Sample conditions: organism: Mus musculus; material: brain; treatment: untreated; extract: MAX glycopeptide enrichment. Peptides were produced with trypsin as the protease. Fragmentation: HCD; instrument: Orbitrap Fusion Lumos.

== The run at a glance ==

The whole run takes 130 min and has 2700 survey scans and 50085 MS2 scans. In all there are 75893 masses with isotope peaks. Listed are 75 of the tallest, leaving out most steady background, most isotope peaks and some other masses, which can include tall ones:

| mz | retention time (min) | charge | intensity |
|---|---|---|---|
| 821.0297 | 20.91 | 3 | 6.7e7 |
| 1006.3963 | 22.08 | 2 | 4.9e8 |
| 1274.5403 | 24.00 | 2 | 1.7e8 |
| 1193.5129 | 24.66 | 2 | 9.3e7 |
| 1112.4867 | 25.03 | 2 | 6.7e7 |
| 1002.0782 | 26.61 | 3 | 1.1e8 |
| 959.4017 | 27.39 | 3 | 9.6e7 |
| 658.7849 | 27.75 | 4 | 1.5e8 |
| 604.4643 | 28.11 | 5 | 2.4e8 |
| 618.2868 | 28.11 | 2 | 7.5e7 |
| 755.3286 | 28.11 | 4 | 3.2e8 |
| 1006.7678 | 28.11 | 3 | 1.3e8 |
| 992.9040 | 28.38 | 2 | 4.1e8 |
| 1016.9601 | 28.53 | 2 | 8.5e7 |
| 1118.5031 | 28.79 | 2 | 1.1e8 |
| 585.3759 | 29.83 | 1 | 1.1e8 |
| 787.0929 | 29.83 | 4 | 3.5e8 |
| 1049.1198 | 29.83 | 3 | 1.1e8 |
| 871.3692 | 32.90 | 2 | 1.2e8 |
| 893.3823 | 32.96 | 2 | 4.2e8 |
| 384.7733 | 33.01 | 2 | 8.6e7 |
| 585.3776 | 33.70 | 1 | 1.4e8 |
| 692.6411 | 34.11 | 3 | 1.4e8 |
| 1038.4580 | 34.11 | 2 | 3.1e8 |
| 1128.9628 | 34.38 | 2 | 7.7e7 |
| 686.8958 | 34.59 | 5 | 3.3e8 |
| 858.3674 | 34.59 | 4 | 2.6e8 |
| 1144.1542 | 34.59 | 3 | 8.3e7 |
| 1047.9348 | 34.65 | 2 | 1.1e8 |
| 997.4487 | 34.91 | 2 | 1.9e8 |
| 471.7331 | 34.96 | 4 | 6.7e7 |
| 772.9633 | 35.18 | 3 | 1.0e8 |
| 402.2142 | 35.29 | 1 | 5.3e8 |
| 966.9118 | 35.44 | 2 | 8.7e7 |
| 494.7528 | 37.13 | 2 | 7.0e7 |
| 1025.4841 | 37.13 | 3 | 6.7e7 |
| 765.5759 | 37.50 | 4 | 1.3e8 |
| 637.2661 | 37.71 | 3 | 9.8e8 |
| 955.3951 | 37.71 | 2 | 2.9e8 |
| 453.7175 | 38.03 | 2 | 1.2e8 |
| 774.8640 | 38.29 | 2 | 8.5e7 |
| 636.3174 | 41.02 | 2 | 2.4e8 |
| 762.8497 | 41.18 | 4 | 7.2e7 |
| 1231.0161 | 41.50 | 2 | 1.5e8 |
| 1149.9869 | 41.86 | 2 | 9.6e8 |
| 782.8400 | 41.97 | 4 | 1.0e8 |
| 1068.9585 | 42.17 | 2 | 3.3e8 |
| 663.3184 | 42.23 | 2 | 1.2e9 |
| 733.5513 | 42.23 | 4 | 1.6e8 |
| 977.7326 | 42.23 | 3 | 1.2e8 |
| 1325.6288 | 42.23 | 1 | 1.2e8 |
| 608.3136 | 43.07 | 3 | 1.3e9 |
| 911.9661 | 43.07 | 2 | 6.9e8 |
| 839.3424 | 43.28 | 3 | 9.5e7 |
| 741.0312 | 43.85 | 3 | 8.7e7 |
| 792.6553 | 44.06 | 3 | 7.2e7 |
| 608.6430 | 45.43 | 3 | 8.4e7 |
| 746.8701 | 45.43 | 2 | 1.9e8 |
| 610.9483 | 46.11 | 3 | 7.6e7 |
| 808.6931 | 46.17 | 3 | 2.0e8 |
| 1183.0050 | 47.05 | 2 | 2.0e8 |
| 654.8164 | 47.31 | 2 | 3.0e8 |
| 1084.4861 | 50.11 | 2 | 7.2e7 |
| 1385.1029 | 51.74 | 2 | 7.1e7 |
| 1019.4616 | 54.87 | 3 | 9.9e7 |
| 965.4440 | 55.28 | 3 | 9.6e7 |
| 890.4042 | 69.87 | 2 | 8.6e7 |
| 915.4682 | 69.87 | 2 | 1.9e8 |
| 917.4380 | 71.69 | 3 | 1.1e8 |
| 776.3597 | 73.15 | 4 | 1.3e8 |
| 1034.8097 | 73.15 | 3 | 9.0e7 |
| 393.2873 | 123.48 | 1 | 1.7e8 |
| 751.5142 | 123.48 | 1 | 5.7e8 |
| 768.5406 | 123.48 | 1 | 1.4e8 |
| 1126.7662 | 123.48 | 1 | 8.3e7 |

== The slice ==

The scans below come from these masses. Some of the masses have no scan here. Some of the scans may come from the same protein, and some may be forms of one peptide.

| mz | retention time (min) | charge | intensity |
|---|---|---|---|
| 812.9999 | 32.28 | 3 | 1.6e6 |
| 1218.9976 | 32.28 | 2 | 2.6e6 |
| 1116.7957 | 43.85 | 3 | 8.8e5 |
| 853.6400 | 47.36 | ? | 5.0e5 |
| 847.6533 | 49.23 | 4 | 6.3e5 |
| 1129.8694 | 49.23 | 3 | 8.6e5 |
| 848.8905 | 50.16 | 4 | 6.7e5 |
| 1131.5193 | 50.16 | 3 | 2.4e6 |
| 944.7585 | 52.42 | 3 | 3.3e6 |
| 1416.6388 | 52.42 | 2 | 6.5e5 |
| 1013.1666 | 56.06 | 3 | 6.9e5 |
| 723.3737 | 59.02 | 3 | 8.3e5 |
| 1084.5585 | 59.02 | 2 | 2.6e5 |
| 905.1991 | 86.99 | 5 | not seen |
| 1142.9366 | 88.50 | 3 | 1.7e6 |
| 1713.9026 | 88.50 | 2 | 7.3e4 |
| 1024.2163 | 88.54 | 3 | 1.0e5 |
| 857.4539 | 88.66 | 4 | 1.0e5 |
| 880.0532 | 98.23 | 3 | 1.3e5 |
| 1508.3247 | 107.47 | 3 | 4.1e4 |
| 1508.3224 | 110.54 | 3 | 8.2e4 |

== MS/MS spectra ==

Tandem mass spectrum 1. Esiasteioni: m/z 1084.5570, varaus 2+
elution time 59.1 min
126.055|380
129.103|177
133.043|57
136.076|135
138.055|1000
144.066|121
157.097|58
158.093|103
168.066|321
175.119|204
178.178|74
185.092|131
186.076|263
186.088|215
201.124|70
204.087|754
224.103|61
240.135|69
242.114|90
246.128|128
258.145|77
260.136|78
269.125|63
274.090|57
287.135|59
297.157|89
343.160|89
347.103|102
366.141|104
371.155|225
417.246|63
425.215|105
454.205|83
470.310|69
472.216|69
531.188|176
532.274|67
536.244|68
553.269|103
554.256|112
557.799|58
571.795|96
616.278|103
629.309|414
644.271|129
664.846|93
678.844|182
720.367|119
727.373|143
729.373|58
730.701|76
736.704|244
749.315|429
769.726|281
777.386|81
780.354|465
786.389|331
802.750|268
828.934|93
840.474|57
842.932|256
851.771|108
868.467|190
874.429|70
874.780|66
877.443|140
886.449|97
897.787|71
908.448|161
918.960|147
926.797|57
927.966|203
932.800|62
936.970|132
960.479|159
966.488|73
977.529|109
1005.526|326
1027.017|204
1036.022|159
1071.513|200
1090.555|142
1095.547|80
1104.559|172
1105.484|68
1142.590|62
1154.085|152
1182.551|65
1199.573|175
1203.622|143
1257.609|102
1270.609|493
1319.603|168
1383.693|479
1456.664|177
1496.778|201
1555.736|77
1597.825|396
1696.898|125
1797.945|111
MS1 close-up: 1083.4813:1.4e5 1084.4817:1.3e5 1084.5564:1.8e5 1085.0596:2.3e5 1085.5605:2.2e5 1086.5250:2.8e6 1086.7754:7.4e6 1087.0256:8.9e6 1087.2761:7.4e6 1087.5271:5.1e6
Candidate: NAGQTVTIIAQYKPEEYSR
Certainty: 99%
Matched peaks:
* 136.076 = imm Y
* 158.093 = a2
* 175.119 = y1
* 186.088 = b2
* 269.125 = GQT-H2O internal
* 287.135 = GQT internal
* 425.215 = y3
* 454.205 = b5-H2O
* 472.216 = b5
* 536.244 = y4-H2O
* 553.269 = b6-H2O
* 554.256 = y4
* 780.354 = y6
* 908.448 = y7
* 1071.513 = y8
* 1182.551 = y9-NH3
* 1199.573 = y9
* 1270.609 = y10
* 1383.693 = y11
* 1496.778 = y12
* 1597.825 = y13
* 1696.898 = y14
* 1797.945 = y15

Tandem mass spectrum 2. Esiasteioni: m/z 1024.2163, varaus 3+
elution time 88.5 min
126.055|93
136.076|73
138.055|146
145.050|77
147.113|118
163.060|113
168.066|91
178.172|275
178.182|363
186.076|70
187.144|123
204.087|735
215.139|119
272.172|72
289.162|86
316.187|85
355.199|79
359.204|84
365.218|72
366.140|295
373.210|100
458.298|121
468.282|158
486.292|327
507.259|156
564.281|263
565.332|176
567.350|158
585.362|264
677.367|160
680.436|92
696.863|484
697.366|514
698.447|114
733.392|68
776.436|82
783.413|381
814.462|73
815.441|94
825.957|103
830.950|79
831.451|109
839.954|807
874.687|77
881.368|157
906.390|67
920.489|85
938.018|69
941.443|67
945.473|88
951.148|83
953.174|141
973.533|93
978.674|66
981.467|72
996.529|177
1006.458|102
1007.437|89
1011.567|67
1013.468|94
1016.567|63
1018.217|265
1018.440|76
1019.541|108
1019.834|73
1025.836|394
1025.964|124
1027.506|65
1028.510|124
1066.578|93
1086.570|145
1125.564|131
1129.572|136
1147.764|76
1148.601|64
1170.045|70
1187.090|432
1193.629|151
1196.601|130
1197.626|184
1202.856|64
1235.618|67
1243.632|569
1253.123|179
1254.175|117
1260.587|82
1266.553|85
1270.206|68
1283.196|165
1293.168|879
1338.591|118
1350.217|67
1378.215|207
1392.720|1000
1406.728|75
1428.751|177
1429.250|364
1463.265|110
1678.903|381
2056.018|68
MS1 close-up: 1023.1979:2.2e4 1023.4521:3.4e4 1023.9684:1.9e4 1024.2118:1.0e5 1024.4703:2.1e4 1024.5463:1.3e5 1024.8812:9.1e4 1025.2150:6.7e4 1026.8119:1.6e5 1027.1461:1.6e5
Candidate: TLTGIVIDSGDGVTHVIPVAEGYVIGSC(cam)IK
Certainty: 99%
Matched peaks:
* 136.076 = imm Y
* 147.113 = y1
* 187.144 = a2
* 215.139 = b2
* 316.187 = b3
* 355.199 = b4-H2O
* 373.210 = b4
* 458.298 = a5
* 468.282 = b5-H2O
* 486.292 = b5
* 507.259 = y4
* 564.281 = y5
* 567.350 = b6-H2O
* 585.362 = b6
* 677.367 = y6
* 680.436 = b7-H2O
* 696.863 = y13^2+
* 697.366 = y13^2+ M+1
* 698.447 = b7
* 776.436 = y7
* 783.413 = b16^2+
* 830.950 = b17-H2O^2+
* 831.451 = b17-H2O^2+ M+1
* 839.954 = b17^2+
* 938.018 = b19^2+
* 973.533 = b20^2+
* 996.529 = y9
* 1018.217 = prec-H2O^3+
* 1066.578 = b22^2+
* 1125.564 = y10
* 1129.572 = b12
* 1187.090 = y23^2+
* 1196.601 = y11
* 1197.626 = b24^2+
* 1243.632 = y24^2+
* 1254.175 = b25^2+
* 1293.168 = y25^2+
* 1378.215 = y27^2+
* 1392.720 = y13
* 1428.751 = y28^2+
* 1429.250 = y28^2+ M+1
* 1678.903 = b17

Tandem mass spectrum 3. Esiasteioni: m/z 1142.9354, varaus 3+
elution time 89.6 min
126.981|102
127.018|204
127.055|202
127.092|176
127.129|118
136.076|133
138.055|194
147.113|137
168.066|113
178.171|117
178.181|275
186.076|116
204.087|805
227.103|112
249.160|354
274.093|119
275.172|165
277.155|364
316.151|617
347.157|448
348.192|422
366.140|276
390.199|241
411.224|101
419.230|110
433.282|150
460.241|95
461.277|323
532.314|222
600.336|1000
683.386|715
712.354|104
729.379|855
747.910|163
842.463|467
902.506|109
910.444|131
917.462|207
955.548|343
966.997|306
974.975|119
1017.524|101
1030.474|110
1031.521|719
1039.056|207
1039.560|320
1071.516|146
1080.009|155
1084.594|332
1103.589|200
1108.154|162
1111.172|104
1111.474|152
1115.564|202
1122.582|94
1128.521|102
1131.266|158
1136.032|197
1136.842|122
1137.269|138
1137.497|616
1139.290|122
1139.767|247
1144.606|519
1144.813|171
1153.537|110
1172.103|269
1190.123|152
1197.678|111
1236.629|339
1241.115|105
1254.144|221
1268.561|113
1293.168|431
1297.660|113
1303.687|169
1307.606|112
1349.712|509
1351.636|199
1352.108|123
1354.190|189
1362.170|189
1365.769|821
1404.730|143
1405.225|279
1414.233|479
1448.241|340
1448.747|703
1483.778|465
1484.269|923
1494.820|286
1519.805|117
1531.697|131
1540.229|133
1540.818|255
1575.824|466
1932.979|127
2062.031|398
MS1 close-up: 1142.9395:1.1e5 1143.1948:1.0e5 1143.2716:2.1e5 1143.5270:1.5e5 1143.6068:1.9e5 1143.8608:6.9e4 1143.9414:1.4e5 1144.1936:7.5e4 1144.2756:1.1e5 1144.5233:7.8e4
Candidate: YIAIASTTVETAEPEKEVEPALELLEPIDQK
Certainty: 99%
Matched peaks:
* 136.076 = imm Y
* 147.113 = y1
* 227.103 = EP internal
* 249.160 = a2
* 275.172 = y2
* 277.155 = b2
* 348.192 = b3
* 390.199 = y3
* 411.224 = EPAL internal
* 433.282 = a4
* 461.277 = b4
* 532.314 = b5
* 600.336 = y5
* 683.386 = y12^2+
* 712.354 = y6-NH3
* 729.379 = y6
* 747.910 = y13^2+
* 842.463 = y7
* 902.506 = b9-H2O
* 917.462 = b17^2+
* 955.548 = y8
* 966.997 = b18^2+
* 1031.521 = b19^2+
* 1039.056 = y18^2+
* 1039.560 = y18^2+ M+1
* 1084.594 = y9
* 1103.589 = y19^2+
* 1115.564 = b21^2+
* 1172.103 = b22^2+
* 1197.678 = y10
* 1236.629 = b23^2+
* 1254.144 = y22^2+
* 1293.168 = b24^2+
* 1303.687 = y23^2+
* 1349.712 = b25^2+
* 1365.769 = y12
* 1404.730 = y25^2+
* 1405.225 = b26-H2O^2+
* 1414.233 = b26^2+
* 1448.241 = y26^2+
* 1448.747 = y26^2+ M+1
* 1494.820 = y13
* 1575.824 = y29^2+
* 1932.979 = b18
* 2062.031 = b19

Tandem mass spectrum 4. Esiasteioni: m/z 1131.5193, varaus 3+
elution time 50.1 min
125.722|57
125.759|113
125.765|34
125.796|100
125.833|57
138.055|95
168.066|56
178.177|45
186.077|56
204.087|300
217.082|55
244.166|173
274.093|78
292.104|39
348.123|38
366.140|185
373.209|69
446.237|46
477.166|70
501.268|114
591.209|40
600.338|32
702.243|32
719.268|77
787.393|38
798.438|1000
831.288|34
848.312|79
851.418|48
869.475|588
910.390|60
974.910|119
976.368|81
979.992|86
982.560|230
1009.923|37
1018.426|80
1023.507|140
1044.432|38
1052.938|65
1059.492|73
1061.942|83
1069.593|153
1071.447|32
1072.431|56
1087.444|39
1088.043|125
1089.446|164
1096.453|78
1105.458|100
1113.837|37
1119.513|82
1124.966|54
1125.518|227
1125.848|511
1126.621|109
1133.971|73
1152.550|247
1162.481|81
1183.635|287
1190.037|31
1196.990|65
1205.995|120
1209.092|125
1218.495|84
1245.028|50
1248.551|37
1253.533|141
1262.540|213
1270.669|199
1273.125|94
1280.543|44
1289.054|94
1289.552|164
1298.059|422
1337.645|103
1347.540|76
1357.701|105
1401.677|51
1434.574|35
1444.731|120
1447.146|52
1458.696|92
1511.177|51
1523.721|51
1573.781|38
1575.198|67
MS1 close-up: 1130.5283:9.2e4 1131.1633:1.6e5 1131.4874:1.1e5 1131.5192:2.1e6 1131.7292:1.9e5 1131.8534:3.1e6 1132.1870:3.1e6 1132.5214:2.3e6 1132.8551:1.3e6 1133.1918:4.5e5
Candidate: SEMENQEQIEESKEQESSSGGSLAPTVQEPK
Certainty: 99%
Matched peaks:
* 217.082 = b2
* 244.166 = y2
* 348.123 = b3
* 373.209 = y3
* 477.166 = b4
* 501.268 = y4
* 591.209 = b5
* 600.338 = y5
* 702.243 = b6-NH3
* 719.268 = b6
* 787.393 = y16^2+
* 798.438 = y7
* 831.288 = b7-NH3
* 848.312 = b7
* 851.418 = y17^2+
* 869.475 = y8
* 910.390 = b15^2+
* 974.910 = b16^2+
* 976.368 = b8
* 979.992 = y19^2+
* 982.560 = y9
* 1009.923 = b17-NH3^2+
* 1018.426 = b17^2+
* 1023.507 = y20^2+
* 1052.938 = b18-H2O^2+
* 1059.492 = y29^3+
* 1061.942 = b18^2+
* 1069.593 = y10
* 1071.447 = b9-H2O
* 1072.431 = b9-NH3
* 1089.446 = b9
* 1096.453 = b19-H2O^2+
* 1105.458 = b19^2+
* 1124.966 = b20-H2O^2+
* 1125.518 = prec-H2O^3+
* 1125.848 = prec-NH3^3+
* 1126.621 = y11
* 1133.971 = b20^2+
* 1152.550 = y22^2+
* 1162.481 = b21^2+
* 1183.635 = y12
* 1196.990 = b22-H2O^2+
* 1205.995 = b22^2+
* 1209.092 = y23^2+
* 1218.495 = b10
* 1253.533 = b23-H2O^2+
* 1262.540 = b23^2+
* 1270.669 = y13
* 1273.125 = y24^2+
* 1289.054 = b24-H2O^2+
* 1289.552 = b24-NH3^2+
* 1298.059 = b24^2+
* 1337.645 = y25^2+
* 1347.540 = b11
* 1357.701 = y14
* 1401.677 = y26^2+
* 1434.574 = b12
* 1444.731 = y15
* 1458.696 = y27^2+
* 1573.781 = y16
* 1575.198 = b29^2+

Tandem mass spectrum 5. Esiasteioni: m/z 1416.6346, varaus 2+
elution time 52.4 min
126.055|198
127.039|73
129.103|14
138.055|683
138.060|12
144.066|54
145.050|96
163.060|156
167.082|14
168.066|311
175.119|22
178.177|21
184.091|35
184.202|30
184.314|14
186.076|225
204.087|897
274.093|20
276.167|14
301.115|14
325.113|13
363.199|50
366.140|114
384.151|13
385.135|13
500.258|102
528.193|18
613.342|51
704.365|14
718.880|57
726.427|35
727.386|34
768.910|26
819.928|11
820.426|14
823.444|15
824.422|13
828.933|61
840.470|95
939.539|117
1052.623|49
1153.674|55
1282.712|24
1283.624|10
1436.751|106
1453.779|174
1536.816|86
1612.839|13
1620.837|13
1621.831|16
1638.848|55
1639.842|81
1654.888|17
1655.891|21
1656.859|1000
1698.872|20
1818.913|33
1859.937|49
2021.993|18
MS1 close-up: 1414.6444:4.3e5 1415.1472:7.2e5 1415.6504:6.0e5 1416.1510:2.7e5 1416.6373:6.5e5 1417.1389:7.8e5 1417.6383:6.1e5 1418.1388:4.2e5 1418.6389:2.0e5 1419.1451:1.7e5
Candidate: GN(HexNAc2Hex6)ETIVNLIHSTR
Certainty: 90%
Matched peaks:
* 138.055 = HexNAc fragment oxonium
* 144.066 = HexNAc fragment oxonium
* 168.066 = HexNAc-2H2O oxonium
* 175.119 = y1
* 186.076 = HexNAc-H2O oxonium
* 204.087 = HexNAc oxonium
* 276.167 = y2
* 301.115 = b3
* 363.199 = y3
* 366.140 = HexHexNAc oxonium
* 384.151 = b4-H2O
* 385.135 = b4-NH3
* 500.258 = y4
* 528.193 = Hex2HexNAc oxonium
* 613.342 = y5
* 726.427 = y6
* 727.386 = Y0^2+
* 824.422 = b8-NH3
* 828.933 = Y1^2+
* 840.470 = y7
* 939.539 = y8
* 1052.623 = y9
* 1153.674 = y10
* 1282.712 = y11
* 1453.779 = Y0
* 1656.859 = Y1
* 1859.937 = Y2
* 2021.993 = Y3

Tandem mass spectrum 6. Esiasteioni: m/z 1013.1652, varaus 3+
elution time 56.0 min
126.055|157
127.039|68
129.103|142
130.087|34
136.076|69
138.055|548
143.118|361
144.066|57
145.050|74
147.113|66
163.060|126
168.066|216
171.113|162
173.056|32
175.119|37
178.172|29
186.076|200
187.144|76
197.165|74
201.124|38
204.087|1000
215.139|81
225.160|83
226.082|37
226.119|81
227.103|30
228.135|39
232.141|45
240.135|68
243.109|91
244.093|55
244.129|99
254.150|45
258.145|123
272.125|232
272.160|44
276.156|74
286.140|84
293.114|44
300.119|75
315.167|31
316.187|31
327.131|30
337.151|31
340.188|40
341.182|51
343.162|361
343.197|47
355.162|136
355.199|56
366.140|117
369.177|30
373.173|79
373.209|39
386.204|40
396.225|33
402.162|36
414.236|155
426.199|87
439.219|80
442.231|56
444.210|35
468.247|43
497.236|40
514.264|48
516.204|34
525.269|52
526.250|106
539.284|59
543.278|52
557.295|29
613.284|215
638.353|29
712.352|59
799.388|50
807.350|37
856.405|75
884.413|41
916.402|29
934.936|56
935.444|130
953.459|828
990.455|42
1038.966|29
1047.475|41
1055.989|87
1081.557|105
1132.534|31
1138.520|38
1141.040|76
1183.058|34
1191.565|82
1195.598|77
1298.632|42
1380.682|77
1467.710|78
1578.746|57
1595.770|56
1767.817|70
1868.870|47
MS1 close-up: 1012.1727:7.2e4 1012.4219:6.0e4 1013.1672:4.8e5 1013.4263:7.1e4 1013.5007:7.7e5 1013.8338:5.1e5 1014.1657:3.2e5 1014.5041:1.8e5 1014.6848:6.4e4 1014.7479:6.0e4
Candidate: AVDGVTLTGINQTGDQSGQNKPGSVSSYEK
Certainty: 99%
Matched peaks:
* 129.103 = y1-H2O
* 130.087 = y1-NH3
* 136.076 = imm Y
* 143.118 = a2
* 147.113 = y1
* 171.113 = b2
* 173.056 = DG internal
* 187.144 = TL-CO internal
* 201.124 = VT internal
* 215.139 = TL internal
* 226.119 = GSV-H2O internal
* 228.135 = IN internal
* 243.109 = NQ internal
* 244.093 = DQ internal
* 244.129 = GSV internal
* 254.150 = LTG-H2O internal
* 258.145 = a3
* 272.125 = VDG internal
* 272.160 = LTG internal
* 276.156 = y2
* 286.140 = b3
* 293.114 = YE internal
* 315.167 = a4
* 316.187 = TLT internal
* 341.182 = PGSV internal
* 343.162 = b4
* 373.173 = DGVT internal
* 373.209 = TLTG internal
* 386.204 = TGIN internal
* 402.162 = QTGD internal
* 414.236 = a5
* 439.219 = y3
* 442.231 = b5
* 525.269 = b6-H2O
* 526.250 = y4
* 543.278 = b6
* 613.284 = y5
* 638.353 = b7-H2O
* 712.352 = y6
* 799.388 = y7
* 856.405 = y8
* 884.413 = y17^2+
* 934.936 = y18^2+
* 935.444 = y9-H2O
* 953.459 = y9
* 990.455 = y19-NH3^2+
* 1047.475 = y20-NH3^2+
* 1055.989 = y20^2+
* 1081.557 = y10
* 1132.534 = y22-NH3^2+
* 1141.040 = y22^2+
* 1183.058 = y23-NH3^2+
* 1191.565 = y23^2+
* 1195.598 = y11
* 1298.632 = y25^2+
* 1380.682 = y13
* 1467.710 = y14
* 1578.746 = y15-NH3
* 1595.770 = y15
* 1767.817 = y17
* 1868.870 = y18

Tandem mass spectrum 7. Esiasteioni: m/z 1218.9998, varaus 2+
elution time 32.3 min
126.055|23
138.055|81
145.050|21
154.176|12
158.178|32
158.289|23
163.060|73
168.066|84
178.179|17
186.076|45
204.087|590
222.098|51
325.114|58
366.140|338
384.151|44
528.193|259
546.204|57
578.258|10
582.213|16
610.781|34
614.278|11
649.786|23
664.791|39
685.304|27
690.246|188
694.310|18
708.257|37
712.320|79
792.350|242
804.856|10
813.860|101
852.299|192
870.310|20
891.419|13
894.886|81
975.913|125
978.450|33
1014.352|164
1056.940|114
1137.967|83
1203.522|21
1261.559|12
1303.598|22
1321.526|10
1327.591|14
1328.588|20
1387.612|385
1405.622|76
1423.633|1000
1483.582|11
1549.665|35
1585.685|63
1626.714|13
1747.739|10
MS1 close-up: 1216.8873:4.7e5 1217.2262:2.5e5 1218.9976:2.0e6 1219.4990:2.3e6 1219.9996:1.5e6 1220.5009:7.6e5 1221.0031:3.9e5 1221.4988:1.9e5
Candidate: NQSVPLSC(cam)C(cam)R with an N-glycan of about 1216 Da, composition not settled
Certainty: 90%
Matched peaks:
* 138.055 = HexNAc fragment oxonium
* 168.066 = HexNAc-2H2O oxonium
* 186.076 = HexNAc-H2O oxonium
* 204.087 = HexNAc oxonium
* 366.140 = HexHexNAc oxonium
* 528.193 = Hex2HexNAc oxonium
* 582.213 = y4
* 610.781 = Y0^2+
* 712.320 = Y1^2+
* 792.350 = y6
* 813.860 = Y2^2+
* 891.419 = y7
* 894.886 = Y3^2+
* 975.913 = Y4^2+
* 978.450 = y8
* 1056.940 = Y5^2+
* 1423.633 = Y1
* 1626.714 = Y2

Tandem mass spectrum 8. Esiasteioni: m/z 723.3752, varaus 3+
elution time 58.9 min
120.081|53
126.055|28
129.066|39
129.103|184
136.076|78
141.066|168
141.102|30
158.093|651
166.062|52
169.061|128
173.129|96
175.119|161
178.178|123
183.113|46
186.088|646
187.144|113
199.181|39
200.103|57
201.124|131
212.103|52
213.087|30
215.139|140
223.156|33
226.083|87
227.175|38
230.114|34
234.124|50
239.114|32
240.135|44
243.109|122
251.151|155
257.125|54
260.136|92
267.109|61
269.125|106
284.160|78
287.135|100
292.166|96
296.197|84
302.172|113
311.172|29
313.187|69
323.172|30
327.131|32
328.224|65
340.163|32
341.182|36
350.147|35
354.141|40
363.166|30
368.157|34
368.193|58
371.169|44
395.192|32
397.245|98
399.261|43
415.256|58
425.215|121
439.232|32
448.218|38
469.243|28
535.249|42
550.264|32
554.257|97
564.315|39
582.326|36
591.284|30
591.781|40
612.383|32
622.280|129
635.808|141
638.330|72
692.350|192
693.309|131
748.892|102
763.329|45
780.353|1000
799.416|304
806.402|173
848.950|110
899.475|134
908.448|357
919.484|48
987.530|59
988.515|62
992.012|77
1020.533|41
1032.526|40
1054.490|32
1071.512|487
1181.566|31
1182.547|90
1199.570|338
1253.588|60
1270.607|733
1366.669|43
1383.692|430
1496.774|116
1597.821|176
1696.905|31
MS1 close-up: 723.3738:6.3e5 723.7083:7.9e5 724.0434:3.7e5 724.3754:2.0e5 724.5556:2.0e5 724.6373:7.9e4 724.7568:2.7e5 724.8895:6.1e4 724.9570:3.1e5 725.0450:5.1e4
Same neutral mass as scan 1, at another charge and at about the same time. Shared peaks include that scan's y7, y8, y9, y10, y11, y12, y13 and y14.
Candidate: NAGQTVTIIAQYKPEEYSR
Certainty: 99%
Matched peaks:
* 129.066 = AG internal
* 136.076 = imm Y
* 158.093 = a2
* 169.061 = b2-NH3
* 173.129 = TV-CO internal
* 175.119 = y1
* 183.113 = TV-H2O internal
* 186.088 = b2
* 187.144 = TI-CO internal
* 199.181 = II-CO internal
* 200.103 = AQ internal
* 201.124 = TV internal
* 212.103 = QT-H2O internal
* 215.139 = TI internal
* 226.083 = b3-NH3
* 227.175 = II internal
* 230.114 = QT internal
* 243.109 = b3
* 257.125 = AGQ internal
* 269.125 = GQT-H2O internal
* 284.160 = TVT-H2O internal
* 287.135 = GQT internal
* 292.166 = YK internal
* 302.172 = TVT internal
* 313.187 = IAQ internal
* 328.224 = TII internal
* 354.141 = b4-NH3
* 363.166 = AQY internal
* 371.169 = b4
* 399.261 = TIIA internal
* 415.256 = TVTI internal
* 425.215 = y3
* 554.257 = y4
* 591.284 = y9-H2O^2+
* 591.781 = y9-NH3^2+
* 635.808 = y10^2+
* 692.350 = y11^2+
* 748.892 = y12^2+
* 763.329 = y6-NH3
* 780.353 = y6
* 799.416 = y13^2+
* 848.950 = y14^2+
* 899.475 = y15^2+
* 908.448 = y7
* 992.012 = y17^2+
* 1054.490 = y8-NH3
* 1071.512 = y8
* 1181.566 = y9-H2O
* 1182.547 = y9-NH3
* 1199.570 = y9
* 1253.588 = y10-NH3
* 1270.607 = y10
* 1366.669 = y11-NH3
* 1383.692 = y11
* 1496.774 = y12
* 1597.821 = y13
* 1696.905 = y14

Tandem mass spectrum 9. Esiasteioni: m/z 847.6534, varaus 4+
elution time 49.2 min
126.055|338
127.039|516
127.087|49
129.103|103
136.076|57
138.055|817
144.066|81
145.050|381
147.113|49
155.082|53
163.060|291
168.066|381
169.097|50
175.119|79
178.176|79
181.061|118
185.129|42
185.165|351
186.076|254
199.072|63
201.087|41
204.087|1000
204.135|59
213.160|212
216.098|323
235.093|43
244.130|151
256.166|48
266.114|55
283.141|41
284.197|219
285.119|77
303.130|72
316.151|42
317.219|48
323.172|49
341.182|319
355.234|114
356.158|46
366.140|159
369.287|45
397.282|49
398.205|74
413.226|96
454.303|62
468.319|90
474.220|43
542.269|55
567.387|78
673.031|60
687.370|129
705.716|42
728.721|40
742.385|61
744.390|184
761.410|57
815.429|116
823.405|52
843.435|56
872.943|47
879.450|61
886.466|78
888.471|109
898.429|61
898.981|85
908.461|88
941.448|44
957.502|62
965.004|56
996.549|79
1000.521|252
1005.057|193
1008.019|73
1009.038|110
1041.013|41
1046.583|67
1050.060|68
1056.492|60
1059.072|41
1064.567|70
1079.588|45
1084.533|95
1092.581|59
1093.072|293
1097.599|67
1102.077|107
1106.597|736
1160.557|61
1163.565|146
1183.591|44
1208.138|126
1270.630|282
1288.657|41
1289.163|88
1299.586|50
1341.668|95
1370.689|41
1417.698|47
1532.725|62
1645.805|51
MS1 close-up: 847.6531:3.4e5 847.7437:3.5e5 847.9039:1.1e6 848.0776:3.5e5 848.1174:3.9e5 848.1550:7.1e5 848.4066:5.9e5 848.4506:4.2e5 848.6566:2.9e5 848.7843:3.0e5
Candidate: LVAIAVIDEKN(HexNAc2Hex6)TSLEHTR
Certainty: 90%
Matched peaks:
* 138.055 = HexNAc fragment oxonium
* 144.066 = HexNAc fragment oxonium
* 168.066 = HexNAc-2H2O oxonium
* 175.119 = y1
* 185.129 = AI internal
* 185.165 = a2
* 186.076 = HexNAc-H2O oxonium
* 204.087 = HexNAc oxonium
* 213.160 = b2
* 216.098 = NT internal
* 256.166 = AIA internal
* 284.197 = b3
* 285.119 = NTS-H2O internal
* 303.130 = NTS internal
* 355.234 = VAIA internal
* 366.140 = HexHexNAc oxonium
* 369.287 = a4
* 397.282 = b4
* 413.226 = y3
* 468.319 = b5
* 542.269 = y4
* 567.387 = b6
* 742.385 = y6
* 843.435 = y7
* 898.981 = y16^2+
* 1005.057 = Y0^2+
* 1106.597 = Y1^2+
* 1208.138 = Y2^2+
* 1289.163 = Y3^2+

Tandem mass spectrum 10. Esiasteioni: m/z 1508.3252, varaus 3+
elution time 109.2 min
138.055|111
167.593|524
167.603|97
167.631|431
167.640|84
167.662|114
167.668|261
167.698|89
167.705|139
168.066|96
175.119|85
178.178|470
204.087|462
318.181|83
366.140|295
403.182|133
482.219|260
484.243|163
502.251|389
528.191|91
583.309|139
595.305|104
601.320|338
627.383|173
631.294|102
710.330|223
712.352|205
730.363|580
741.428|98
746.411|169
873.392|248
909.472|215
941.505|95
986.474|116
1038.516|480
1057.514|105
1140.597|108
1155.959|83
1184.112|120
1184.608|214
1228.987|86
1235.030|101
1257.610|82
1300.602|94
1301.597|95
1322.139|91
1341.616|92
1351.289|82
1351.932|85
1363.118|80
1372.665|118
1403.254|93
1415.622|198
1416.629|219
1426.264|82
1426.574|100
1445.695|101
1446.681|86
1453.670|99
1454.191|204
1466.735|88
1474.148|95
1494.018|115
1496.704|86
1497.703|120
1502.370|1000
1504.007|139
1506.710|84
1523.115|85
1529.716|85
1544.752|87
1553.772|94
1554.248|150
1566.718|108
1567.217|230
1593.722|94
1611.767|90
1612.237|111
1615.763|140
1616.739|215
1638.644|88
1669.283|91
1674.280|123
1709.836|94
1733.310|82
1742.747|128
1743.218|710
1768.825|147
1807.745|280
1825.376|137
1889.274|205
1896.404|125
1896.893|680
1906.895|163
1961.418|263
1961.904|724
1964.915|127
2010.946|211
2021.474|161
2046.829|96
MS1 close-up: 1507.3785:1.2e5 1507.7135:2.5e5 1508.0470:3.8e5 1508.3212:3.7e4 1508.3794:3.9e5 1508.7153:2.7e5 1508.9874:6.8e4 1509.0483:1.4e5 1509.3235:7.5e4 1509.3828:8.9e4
Candidate: unassigned

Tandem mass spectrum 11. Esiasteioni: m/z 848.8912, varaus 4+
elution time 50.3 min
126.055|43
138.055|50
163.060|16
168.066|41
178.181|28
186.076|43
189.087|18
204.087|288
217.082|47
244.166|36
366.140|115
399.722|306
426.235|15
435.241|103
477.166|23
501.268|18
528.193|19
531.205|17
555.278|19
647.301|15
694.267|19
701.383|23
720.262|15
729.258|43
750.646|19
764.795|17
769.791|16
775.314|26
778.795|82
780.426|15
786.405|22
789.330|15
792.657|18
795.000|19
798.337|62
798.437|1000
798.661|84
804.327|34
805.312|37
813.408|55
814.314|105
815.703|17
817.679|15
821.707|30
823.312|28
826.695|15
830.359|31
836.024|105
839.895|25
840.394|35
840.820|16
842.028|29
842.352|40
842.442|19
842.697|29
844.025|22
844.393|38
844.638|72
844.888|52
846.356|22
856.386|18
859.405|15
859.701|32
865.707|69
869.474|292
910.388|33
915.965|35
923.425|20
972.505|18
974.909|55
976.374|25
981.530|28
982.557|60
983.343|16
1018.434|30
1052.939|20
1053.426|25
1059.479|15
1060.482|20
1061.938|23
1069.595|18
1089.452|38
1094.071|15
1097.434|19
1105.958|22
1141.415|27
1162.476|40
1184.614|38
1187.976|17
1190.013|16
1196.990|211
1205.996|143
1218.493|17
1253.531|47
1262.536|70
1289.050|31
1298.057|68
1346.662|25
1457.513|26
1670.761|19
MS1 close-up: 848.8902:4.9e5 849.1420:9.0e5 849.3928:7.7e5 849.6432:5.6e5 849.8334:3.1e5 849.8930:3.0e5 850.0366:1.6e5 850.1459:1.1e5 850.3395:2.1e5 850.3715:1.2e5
The same neutral mass as scan 4, at another charge and at about the same time. Recurring here: scan 4's b23^2+, b24^2+, y2, y4, y7, y8, y9 and y10.
Candidate: SEMENQEQIEESKEQESSSGGSLAPTVQEPK
Certainty: 99%
Matched peaks:
* 189.087 = a2
* 217.082 = b2
* 244.166 = y2
* 399.722 = y7^2+
* 426.235 = y8-H2O^2+
* 435.241 = y8^2+
* 477.166 = b4
* 501.268 = y4
* 555.278 = PTVQE internal
* 701.383 = y6
* 780.426 = y7-H2O
* 798.437 = y7
* 844.393 = prec-H2O^4+
* 844.638 = prec-NH3^4+
* 844.888 = prec-NH3^4+ M+1
* 846.356 = b14^2+
* 869.474 = y8
* 910.388 = b15^2+
* 974.909 = b16^2+
* 976.374 = b8
* 982.557 = y9
* 1018.434 = b17^2+
* 1052.939 = b18-H2O^2+
* 1053.426 = b18-NH3^2+
* 1061.938 = b18^2+
* 1069.595 = y10
* 1089.452 = b9
* 1162.476 = b21^2+
* 1196.990 = b22-H2O^2+
* 1205.996 = b22^2+
* 1218.493 = b10
* 1253.531 = b23-H2O^2+
* 1262.536 = b23^2+
* 1289.050 = b24-H2O^2+
* 1298.057 = b24^2+

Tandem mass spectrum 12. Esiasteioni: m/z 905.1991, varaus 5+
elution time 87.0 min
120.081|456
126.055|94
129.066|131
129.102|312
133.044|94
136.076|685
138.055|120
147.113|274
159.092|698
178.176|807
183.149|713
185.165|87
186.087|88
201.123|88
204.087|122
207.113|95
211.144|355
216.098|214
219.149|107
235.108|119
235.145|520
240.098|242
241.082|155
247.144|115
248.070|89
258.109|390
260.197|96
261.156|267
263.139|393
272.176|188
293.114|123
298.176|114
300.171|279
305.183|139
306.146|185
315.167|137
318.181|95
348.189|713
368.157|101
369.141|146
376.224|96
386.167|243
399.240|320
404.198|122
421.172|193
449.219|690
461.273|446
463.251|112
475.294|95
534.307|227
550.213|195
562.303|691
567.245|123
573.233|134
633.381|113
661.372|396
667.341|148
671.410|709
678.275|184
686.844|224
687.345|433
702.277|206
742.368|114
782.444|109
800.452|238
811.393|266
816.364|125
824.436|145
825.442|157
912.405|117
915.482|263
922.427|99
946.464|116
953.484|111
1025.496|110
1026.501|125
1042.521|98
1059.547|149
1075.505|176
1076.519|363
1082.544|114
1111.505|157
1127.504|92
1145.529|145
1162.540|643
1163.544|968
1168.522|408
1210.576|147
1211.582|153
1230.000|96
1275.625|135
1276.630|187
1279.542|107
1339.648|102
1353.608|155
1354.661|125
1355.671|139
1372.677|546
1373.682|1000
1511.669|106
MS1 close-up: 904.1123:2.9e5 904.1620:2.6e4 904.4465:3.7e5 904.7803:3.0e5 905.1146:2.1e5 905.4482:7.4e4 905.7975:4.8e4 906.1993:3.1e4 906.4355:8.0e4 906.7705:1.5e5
Candidate: FVAISDLYEPIDDGSESQVFC(cam)SC(cam)SYDATTHFETTC(cam)NDIK
Certainty: 60%
Not ruled out: anything else (40%)
Matched peaks:
* 120.081 = imm F
* 129.102 = y1-H2O
* 133.044 = imm C(cam)
* 136.076 = imm Y
* 147.113 = y1
* 219.149 = a2
* 247.144 = b2
* 260.197 = y2
* 300.171 = b3-H2O
* 318.181 = b3
* 1127.504 = y9
Probable second peptide in the scan: YVWLVYEQEQPLSC(cam)DEPILSNK/3 at m/z 904.11, with y2 261.156, b2 263.139, y3 348.189, b3 449.219, y4 461.273, b4 562.303, b5 661.372, y6 671.410, y7 800.452, b6 824.436, y8 915.482, b7 953.484, y9 1075.505, y10 1162.540, b9 1210.576, y11 1275.625, y12 1372.677

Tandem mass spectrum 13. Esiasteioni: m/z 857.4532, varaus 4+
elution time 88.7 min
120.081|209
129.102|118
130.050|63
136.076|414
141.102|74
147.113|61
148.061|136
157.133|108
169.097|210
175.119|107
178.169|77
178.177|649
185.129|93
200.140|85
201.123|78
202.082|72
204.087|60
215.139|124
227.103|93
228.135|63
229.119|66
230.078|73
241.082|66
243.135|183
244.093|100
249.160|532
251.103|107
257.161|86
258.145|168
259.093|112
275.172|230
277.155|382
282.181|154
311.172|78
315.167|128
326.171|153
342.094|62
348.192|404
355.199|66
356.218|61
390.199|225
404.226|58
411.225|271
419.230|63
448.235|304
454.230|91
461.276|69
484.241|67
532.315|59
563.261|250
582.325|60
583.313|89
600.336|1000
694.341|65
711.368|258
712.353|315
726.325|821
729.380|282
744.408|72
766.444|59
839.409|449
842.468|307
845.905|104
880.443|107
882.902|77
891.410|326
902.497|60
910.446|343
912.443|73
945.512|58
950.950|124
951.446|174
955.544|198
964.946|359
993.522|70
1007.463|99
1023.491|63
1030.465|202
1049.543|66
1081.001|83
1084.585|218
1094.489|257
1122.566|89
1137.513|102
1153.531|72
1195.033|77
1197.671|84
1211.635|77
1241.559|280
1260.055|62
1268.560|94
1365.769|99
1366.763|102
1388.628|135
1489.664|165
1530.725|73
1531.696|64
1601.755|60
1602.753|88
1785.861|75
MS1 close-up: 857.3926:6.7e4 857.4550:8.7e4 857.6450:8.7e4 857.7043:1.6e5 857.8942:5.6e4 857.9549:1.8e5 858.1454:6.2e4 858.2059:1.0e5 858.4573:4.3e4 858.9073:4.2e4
Same neutral mass as scan 3, in a different charge state. Shared peaks include scan 3's y3, y5, y6, y7, y8, y9, y10 and y12.
Candidate: YIAIASTTVETAEPEKEVEPALELLEPIDQK
Certainty: 99%
Matched peaks:
* 129.102 = y1-H2O
* 136.076 = imm Y
* 147.113 = y1
* 249.160 = a2
* 257.161 = y2-H2O
* 258.145 = y2-NH3
* 275.172 = y2
* 277.155 = b2
* 282.181 = PAL internal
* 326.171 = VEP internal
* 348.192 = b3
* 355.199 = PEK internal
* 356.218 = LEL internal
* 390.199 = y3
* 411.225 = EPAL internal
* 454.230 = PIDQ internal
* 461.276 = b4
* 484.241 = EPEK internal
* 532.315 = b5
* 582.325 = y5-H2O
* 583.313 = y5-NH3
* 600.336 = y5
* 711.368 = y6-H2O
* 712.353 = y6-NH3
* 729.380 = y6
* 842.468 = y7
* 902.497 = b9-H2O
* 955.544 = y8
* 1049.543 = b10
* 1084.585 = y9
* 1197.671 = y10
* 1365.769 = y12
* 1366.763 = y12 M+1

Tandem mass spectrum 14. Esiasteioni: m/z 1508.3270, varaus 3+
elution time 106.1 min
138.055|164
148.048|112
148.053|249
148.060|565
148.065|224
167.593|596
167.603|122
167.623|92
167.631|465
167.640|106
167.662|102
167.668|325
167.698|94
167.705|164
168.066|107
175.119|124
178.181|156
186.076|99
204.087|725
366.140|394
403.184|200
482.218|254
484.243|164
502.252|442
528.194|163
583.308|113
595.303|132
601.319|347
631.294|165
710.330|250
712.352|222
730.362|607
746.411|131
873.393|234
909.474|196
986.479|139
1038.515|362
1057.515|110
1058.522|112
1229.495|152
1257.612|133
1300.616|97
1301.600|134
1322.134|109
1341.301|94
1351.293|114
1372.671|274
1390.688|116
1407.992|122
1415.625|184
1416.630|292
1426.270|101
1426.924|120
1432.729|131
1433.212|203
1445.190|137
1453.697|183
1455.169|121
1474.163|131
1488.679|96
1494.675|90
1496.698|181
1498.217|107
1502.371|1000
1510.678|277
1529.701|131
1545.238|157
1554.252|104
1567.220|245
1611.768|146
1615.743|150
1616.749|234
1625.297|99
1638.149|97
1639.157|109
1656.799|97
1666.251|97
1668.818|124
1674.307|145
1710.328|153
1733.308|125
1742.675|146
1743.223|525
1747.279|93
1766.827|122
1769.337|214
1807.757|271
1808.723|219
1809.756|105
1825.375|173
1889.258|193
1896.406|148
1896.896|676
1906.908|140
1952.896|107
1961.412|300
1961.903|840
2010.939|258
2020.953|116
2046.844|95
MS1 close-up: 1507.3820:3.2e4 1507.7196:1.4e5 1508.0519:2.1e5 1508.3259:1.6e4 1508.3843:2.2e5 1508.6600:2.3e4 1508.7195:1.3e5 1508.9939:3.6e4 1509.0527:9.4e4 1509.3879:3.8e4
Candidate: unknown

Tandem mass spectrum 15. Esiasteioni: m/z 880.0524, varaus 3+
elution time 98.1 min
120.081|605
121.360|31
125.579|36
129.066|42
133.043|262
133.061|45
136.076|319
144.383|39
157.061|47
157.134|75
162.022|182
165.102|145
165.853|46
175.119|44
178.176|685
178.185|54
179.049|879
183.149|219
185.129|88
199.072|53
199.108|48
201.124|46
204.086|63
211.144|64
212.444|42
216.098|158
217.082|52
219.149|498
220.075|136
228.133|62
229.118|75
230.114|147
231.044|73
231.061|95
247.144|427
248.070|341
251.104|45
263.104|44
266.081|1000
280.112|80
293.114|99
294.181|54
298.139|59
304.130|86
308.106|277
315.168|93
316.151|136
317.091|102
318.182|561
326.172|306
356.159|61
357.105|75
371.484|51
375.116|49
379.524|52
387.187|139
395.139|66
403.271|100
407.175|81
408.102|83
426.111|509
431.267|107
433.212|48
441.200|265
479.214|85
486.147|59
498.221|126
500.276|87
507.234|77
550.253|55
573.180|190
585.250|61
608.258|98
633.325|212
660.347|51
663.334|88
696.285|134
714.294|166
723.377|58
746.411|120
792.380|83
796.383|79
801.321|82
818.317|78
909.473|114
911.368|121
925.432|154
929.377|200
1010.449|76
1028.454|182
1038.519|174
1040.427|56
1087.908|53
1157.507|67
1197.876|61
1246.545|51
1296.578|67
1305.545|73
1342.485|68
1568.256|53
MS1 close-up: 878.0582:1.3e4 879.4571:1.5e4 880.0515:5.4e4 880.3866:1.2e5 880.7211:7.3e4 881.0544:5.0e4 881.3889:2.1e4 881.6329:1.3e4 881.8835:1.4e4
Candidate: FVAISDLYEPIDDGSESQVFC(cam)SC(cam)
Certainty: 99%
Matched peaks:
* 120.081 = imm F
* 133.043 = imm C(cam)
* 136.076 = imm Y
* 157.134 = AI-CO internal
* 179.049 = y1
* 183.149 = PI-CO internal
* 185.129 = AI internal
* 199.072 = SE-H2O internal
* 201.124 = IS internal
* 211.144 = PI internal
* 216.098 = SQ internal
* 217.082 = SE internal
* 219.149 = a2
* 228.133 = QV internal
* 229.118 = DL internal
* 231.061 = DD internal
* 247.144 = b2
* 248.070 = y2-H2O
* 266.081 = y2
* 280.112 = FC(cam)-CO internal
* 293.114 = YE internal
* 298.139 = ISD-H2O internal
* 308.106 = FC(cam) internal
* 315.168 = SQV internal
* 316.151 = ISD internal
* 318.182 = b3
* 326.172 = PID internal
* 375.116 = DDGS internal
* 387.187 = AISD internal
* 395.139 = FC(cam)S internal
* 403.271 = a4
* 407.175 = VFC(cam) internal
* 408.102 = y3-H2O
* 426.111 = y3
* 431.267 = b4
* 441.200 = PIDD internal
* 479.214 = SDLY internal
* 498.221 = PIDDG internal
* 573.180 = y4
* 585.250 = PIDDGS internal
* 633.325 = b6
* 746.411 = b7
* 909.473 = b8
* 1038.519 = b9

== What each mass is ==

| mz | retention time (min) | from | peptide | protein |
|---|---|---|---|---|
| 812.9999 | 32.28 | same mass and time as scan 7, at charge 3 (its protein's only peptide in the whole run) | NQSVPLSC(cam)C(cam)R carrying about 1216 Da of N-glycan of unsettled composition | Tspan3 (rests on one peptide) |
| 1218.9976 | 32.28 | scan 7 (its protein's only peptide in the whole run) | NQSVPLSC(cam)C(cam)R, glycosylated (about 1216 Da of glycan, composition uncertain) | Tspan3 (rests on one peptide) |
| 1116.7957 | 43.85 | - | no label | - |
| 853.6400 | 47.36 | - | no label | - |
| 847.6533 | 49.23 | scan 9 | LVAIAVIDEKN(HexNAc2Hex6)TSLEHTR | Tmx3 |
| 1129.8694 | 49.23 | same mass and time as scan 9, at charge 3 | LVAIAVIDEKN(HexNAc2Hex6)TSLEHTR | Tmx3 |
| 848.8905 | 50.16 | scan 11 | SEMENQEQIEESKEQESSSGGSLAPTVQEPK | Tmx3 |
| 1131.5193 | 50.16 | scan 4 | SEMENQEQIEESKEQESSSGGSLAPTVQEPK | Tmx3 |
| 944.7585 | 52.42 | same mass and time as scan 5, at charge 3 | GN(HexNAc2Hex6)ETIVNLIHSTR | Cpe |
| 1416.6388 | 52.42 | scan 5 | GN(HexNAc2Hex6)ETIVNLIHSTR | Cpe |
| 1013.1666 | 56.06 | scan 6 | AVDGVTLTGINQTGDQSGQNKPGSVSSYEK | Pacsin2 |
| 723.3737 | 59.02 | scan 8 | NAGQTVTIIAQYKPEEYSR | Dlg4 |
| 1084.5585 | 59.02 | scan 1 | NAGQTVTIIAQYKPEEYSR | Dlg4 |
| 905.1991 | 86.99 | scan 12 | FVAISDLYEPIDDGSESQVFC(cam)SC(cam)SYDATTHFETTC(cam)NDIK (uncertain) | Gdi1, if the peptide is right |
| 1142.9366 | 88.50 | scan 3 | YIAIASTTVETAEPEKEVEPALELLEPIDQK | Gdi1 |
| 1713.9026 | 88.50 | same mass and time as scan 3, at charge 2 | YIAIASTTVETAEPEKEVEPALELLEPIDQK | Gdi1 |
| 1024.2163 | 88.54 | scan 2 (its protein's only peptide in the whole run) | TLTGIVIDSGDGVTHVIPVAEGYVIGSC(cam)IK | Actr3b (or a close relative) (rests on one peptide) |
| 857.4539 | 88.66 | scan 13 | YIAIASTTVETAEPEKEVEPALELLEPIDQK | Gdi1 |
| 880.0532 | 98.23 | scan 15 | FVAISDLYEPIDDGSESQVFC(cam)SC(cam) | Gdi1 |
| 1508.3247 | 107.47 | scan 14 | no label | - |
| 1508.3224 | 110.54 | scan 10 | no label | - |

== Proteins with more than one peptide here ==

- Scans 3, 13 and 15: 2 peptides of Rab GDP dissociation inhibitor alpha (Gdi1, P50396). These scans cover residues 349-402 of its 447 residues. Scan 12 may belong here too.
- Scans 4, 9 and 11: 2 peptides of Protein disulfide-isomerase TMX3 (Tmx3, Q8BXZ1). These scans cover residues 251-268 and 418-448 of its 456 residues.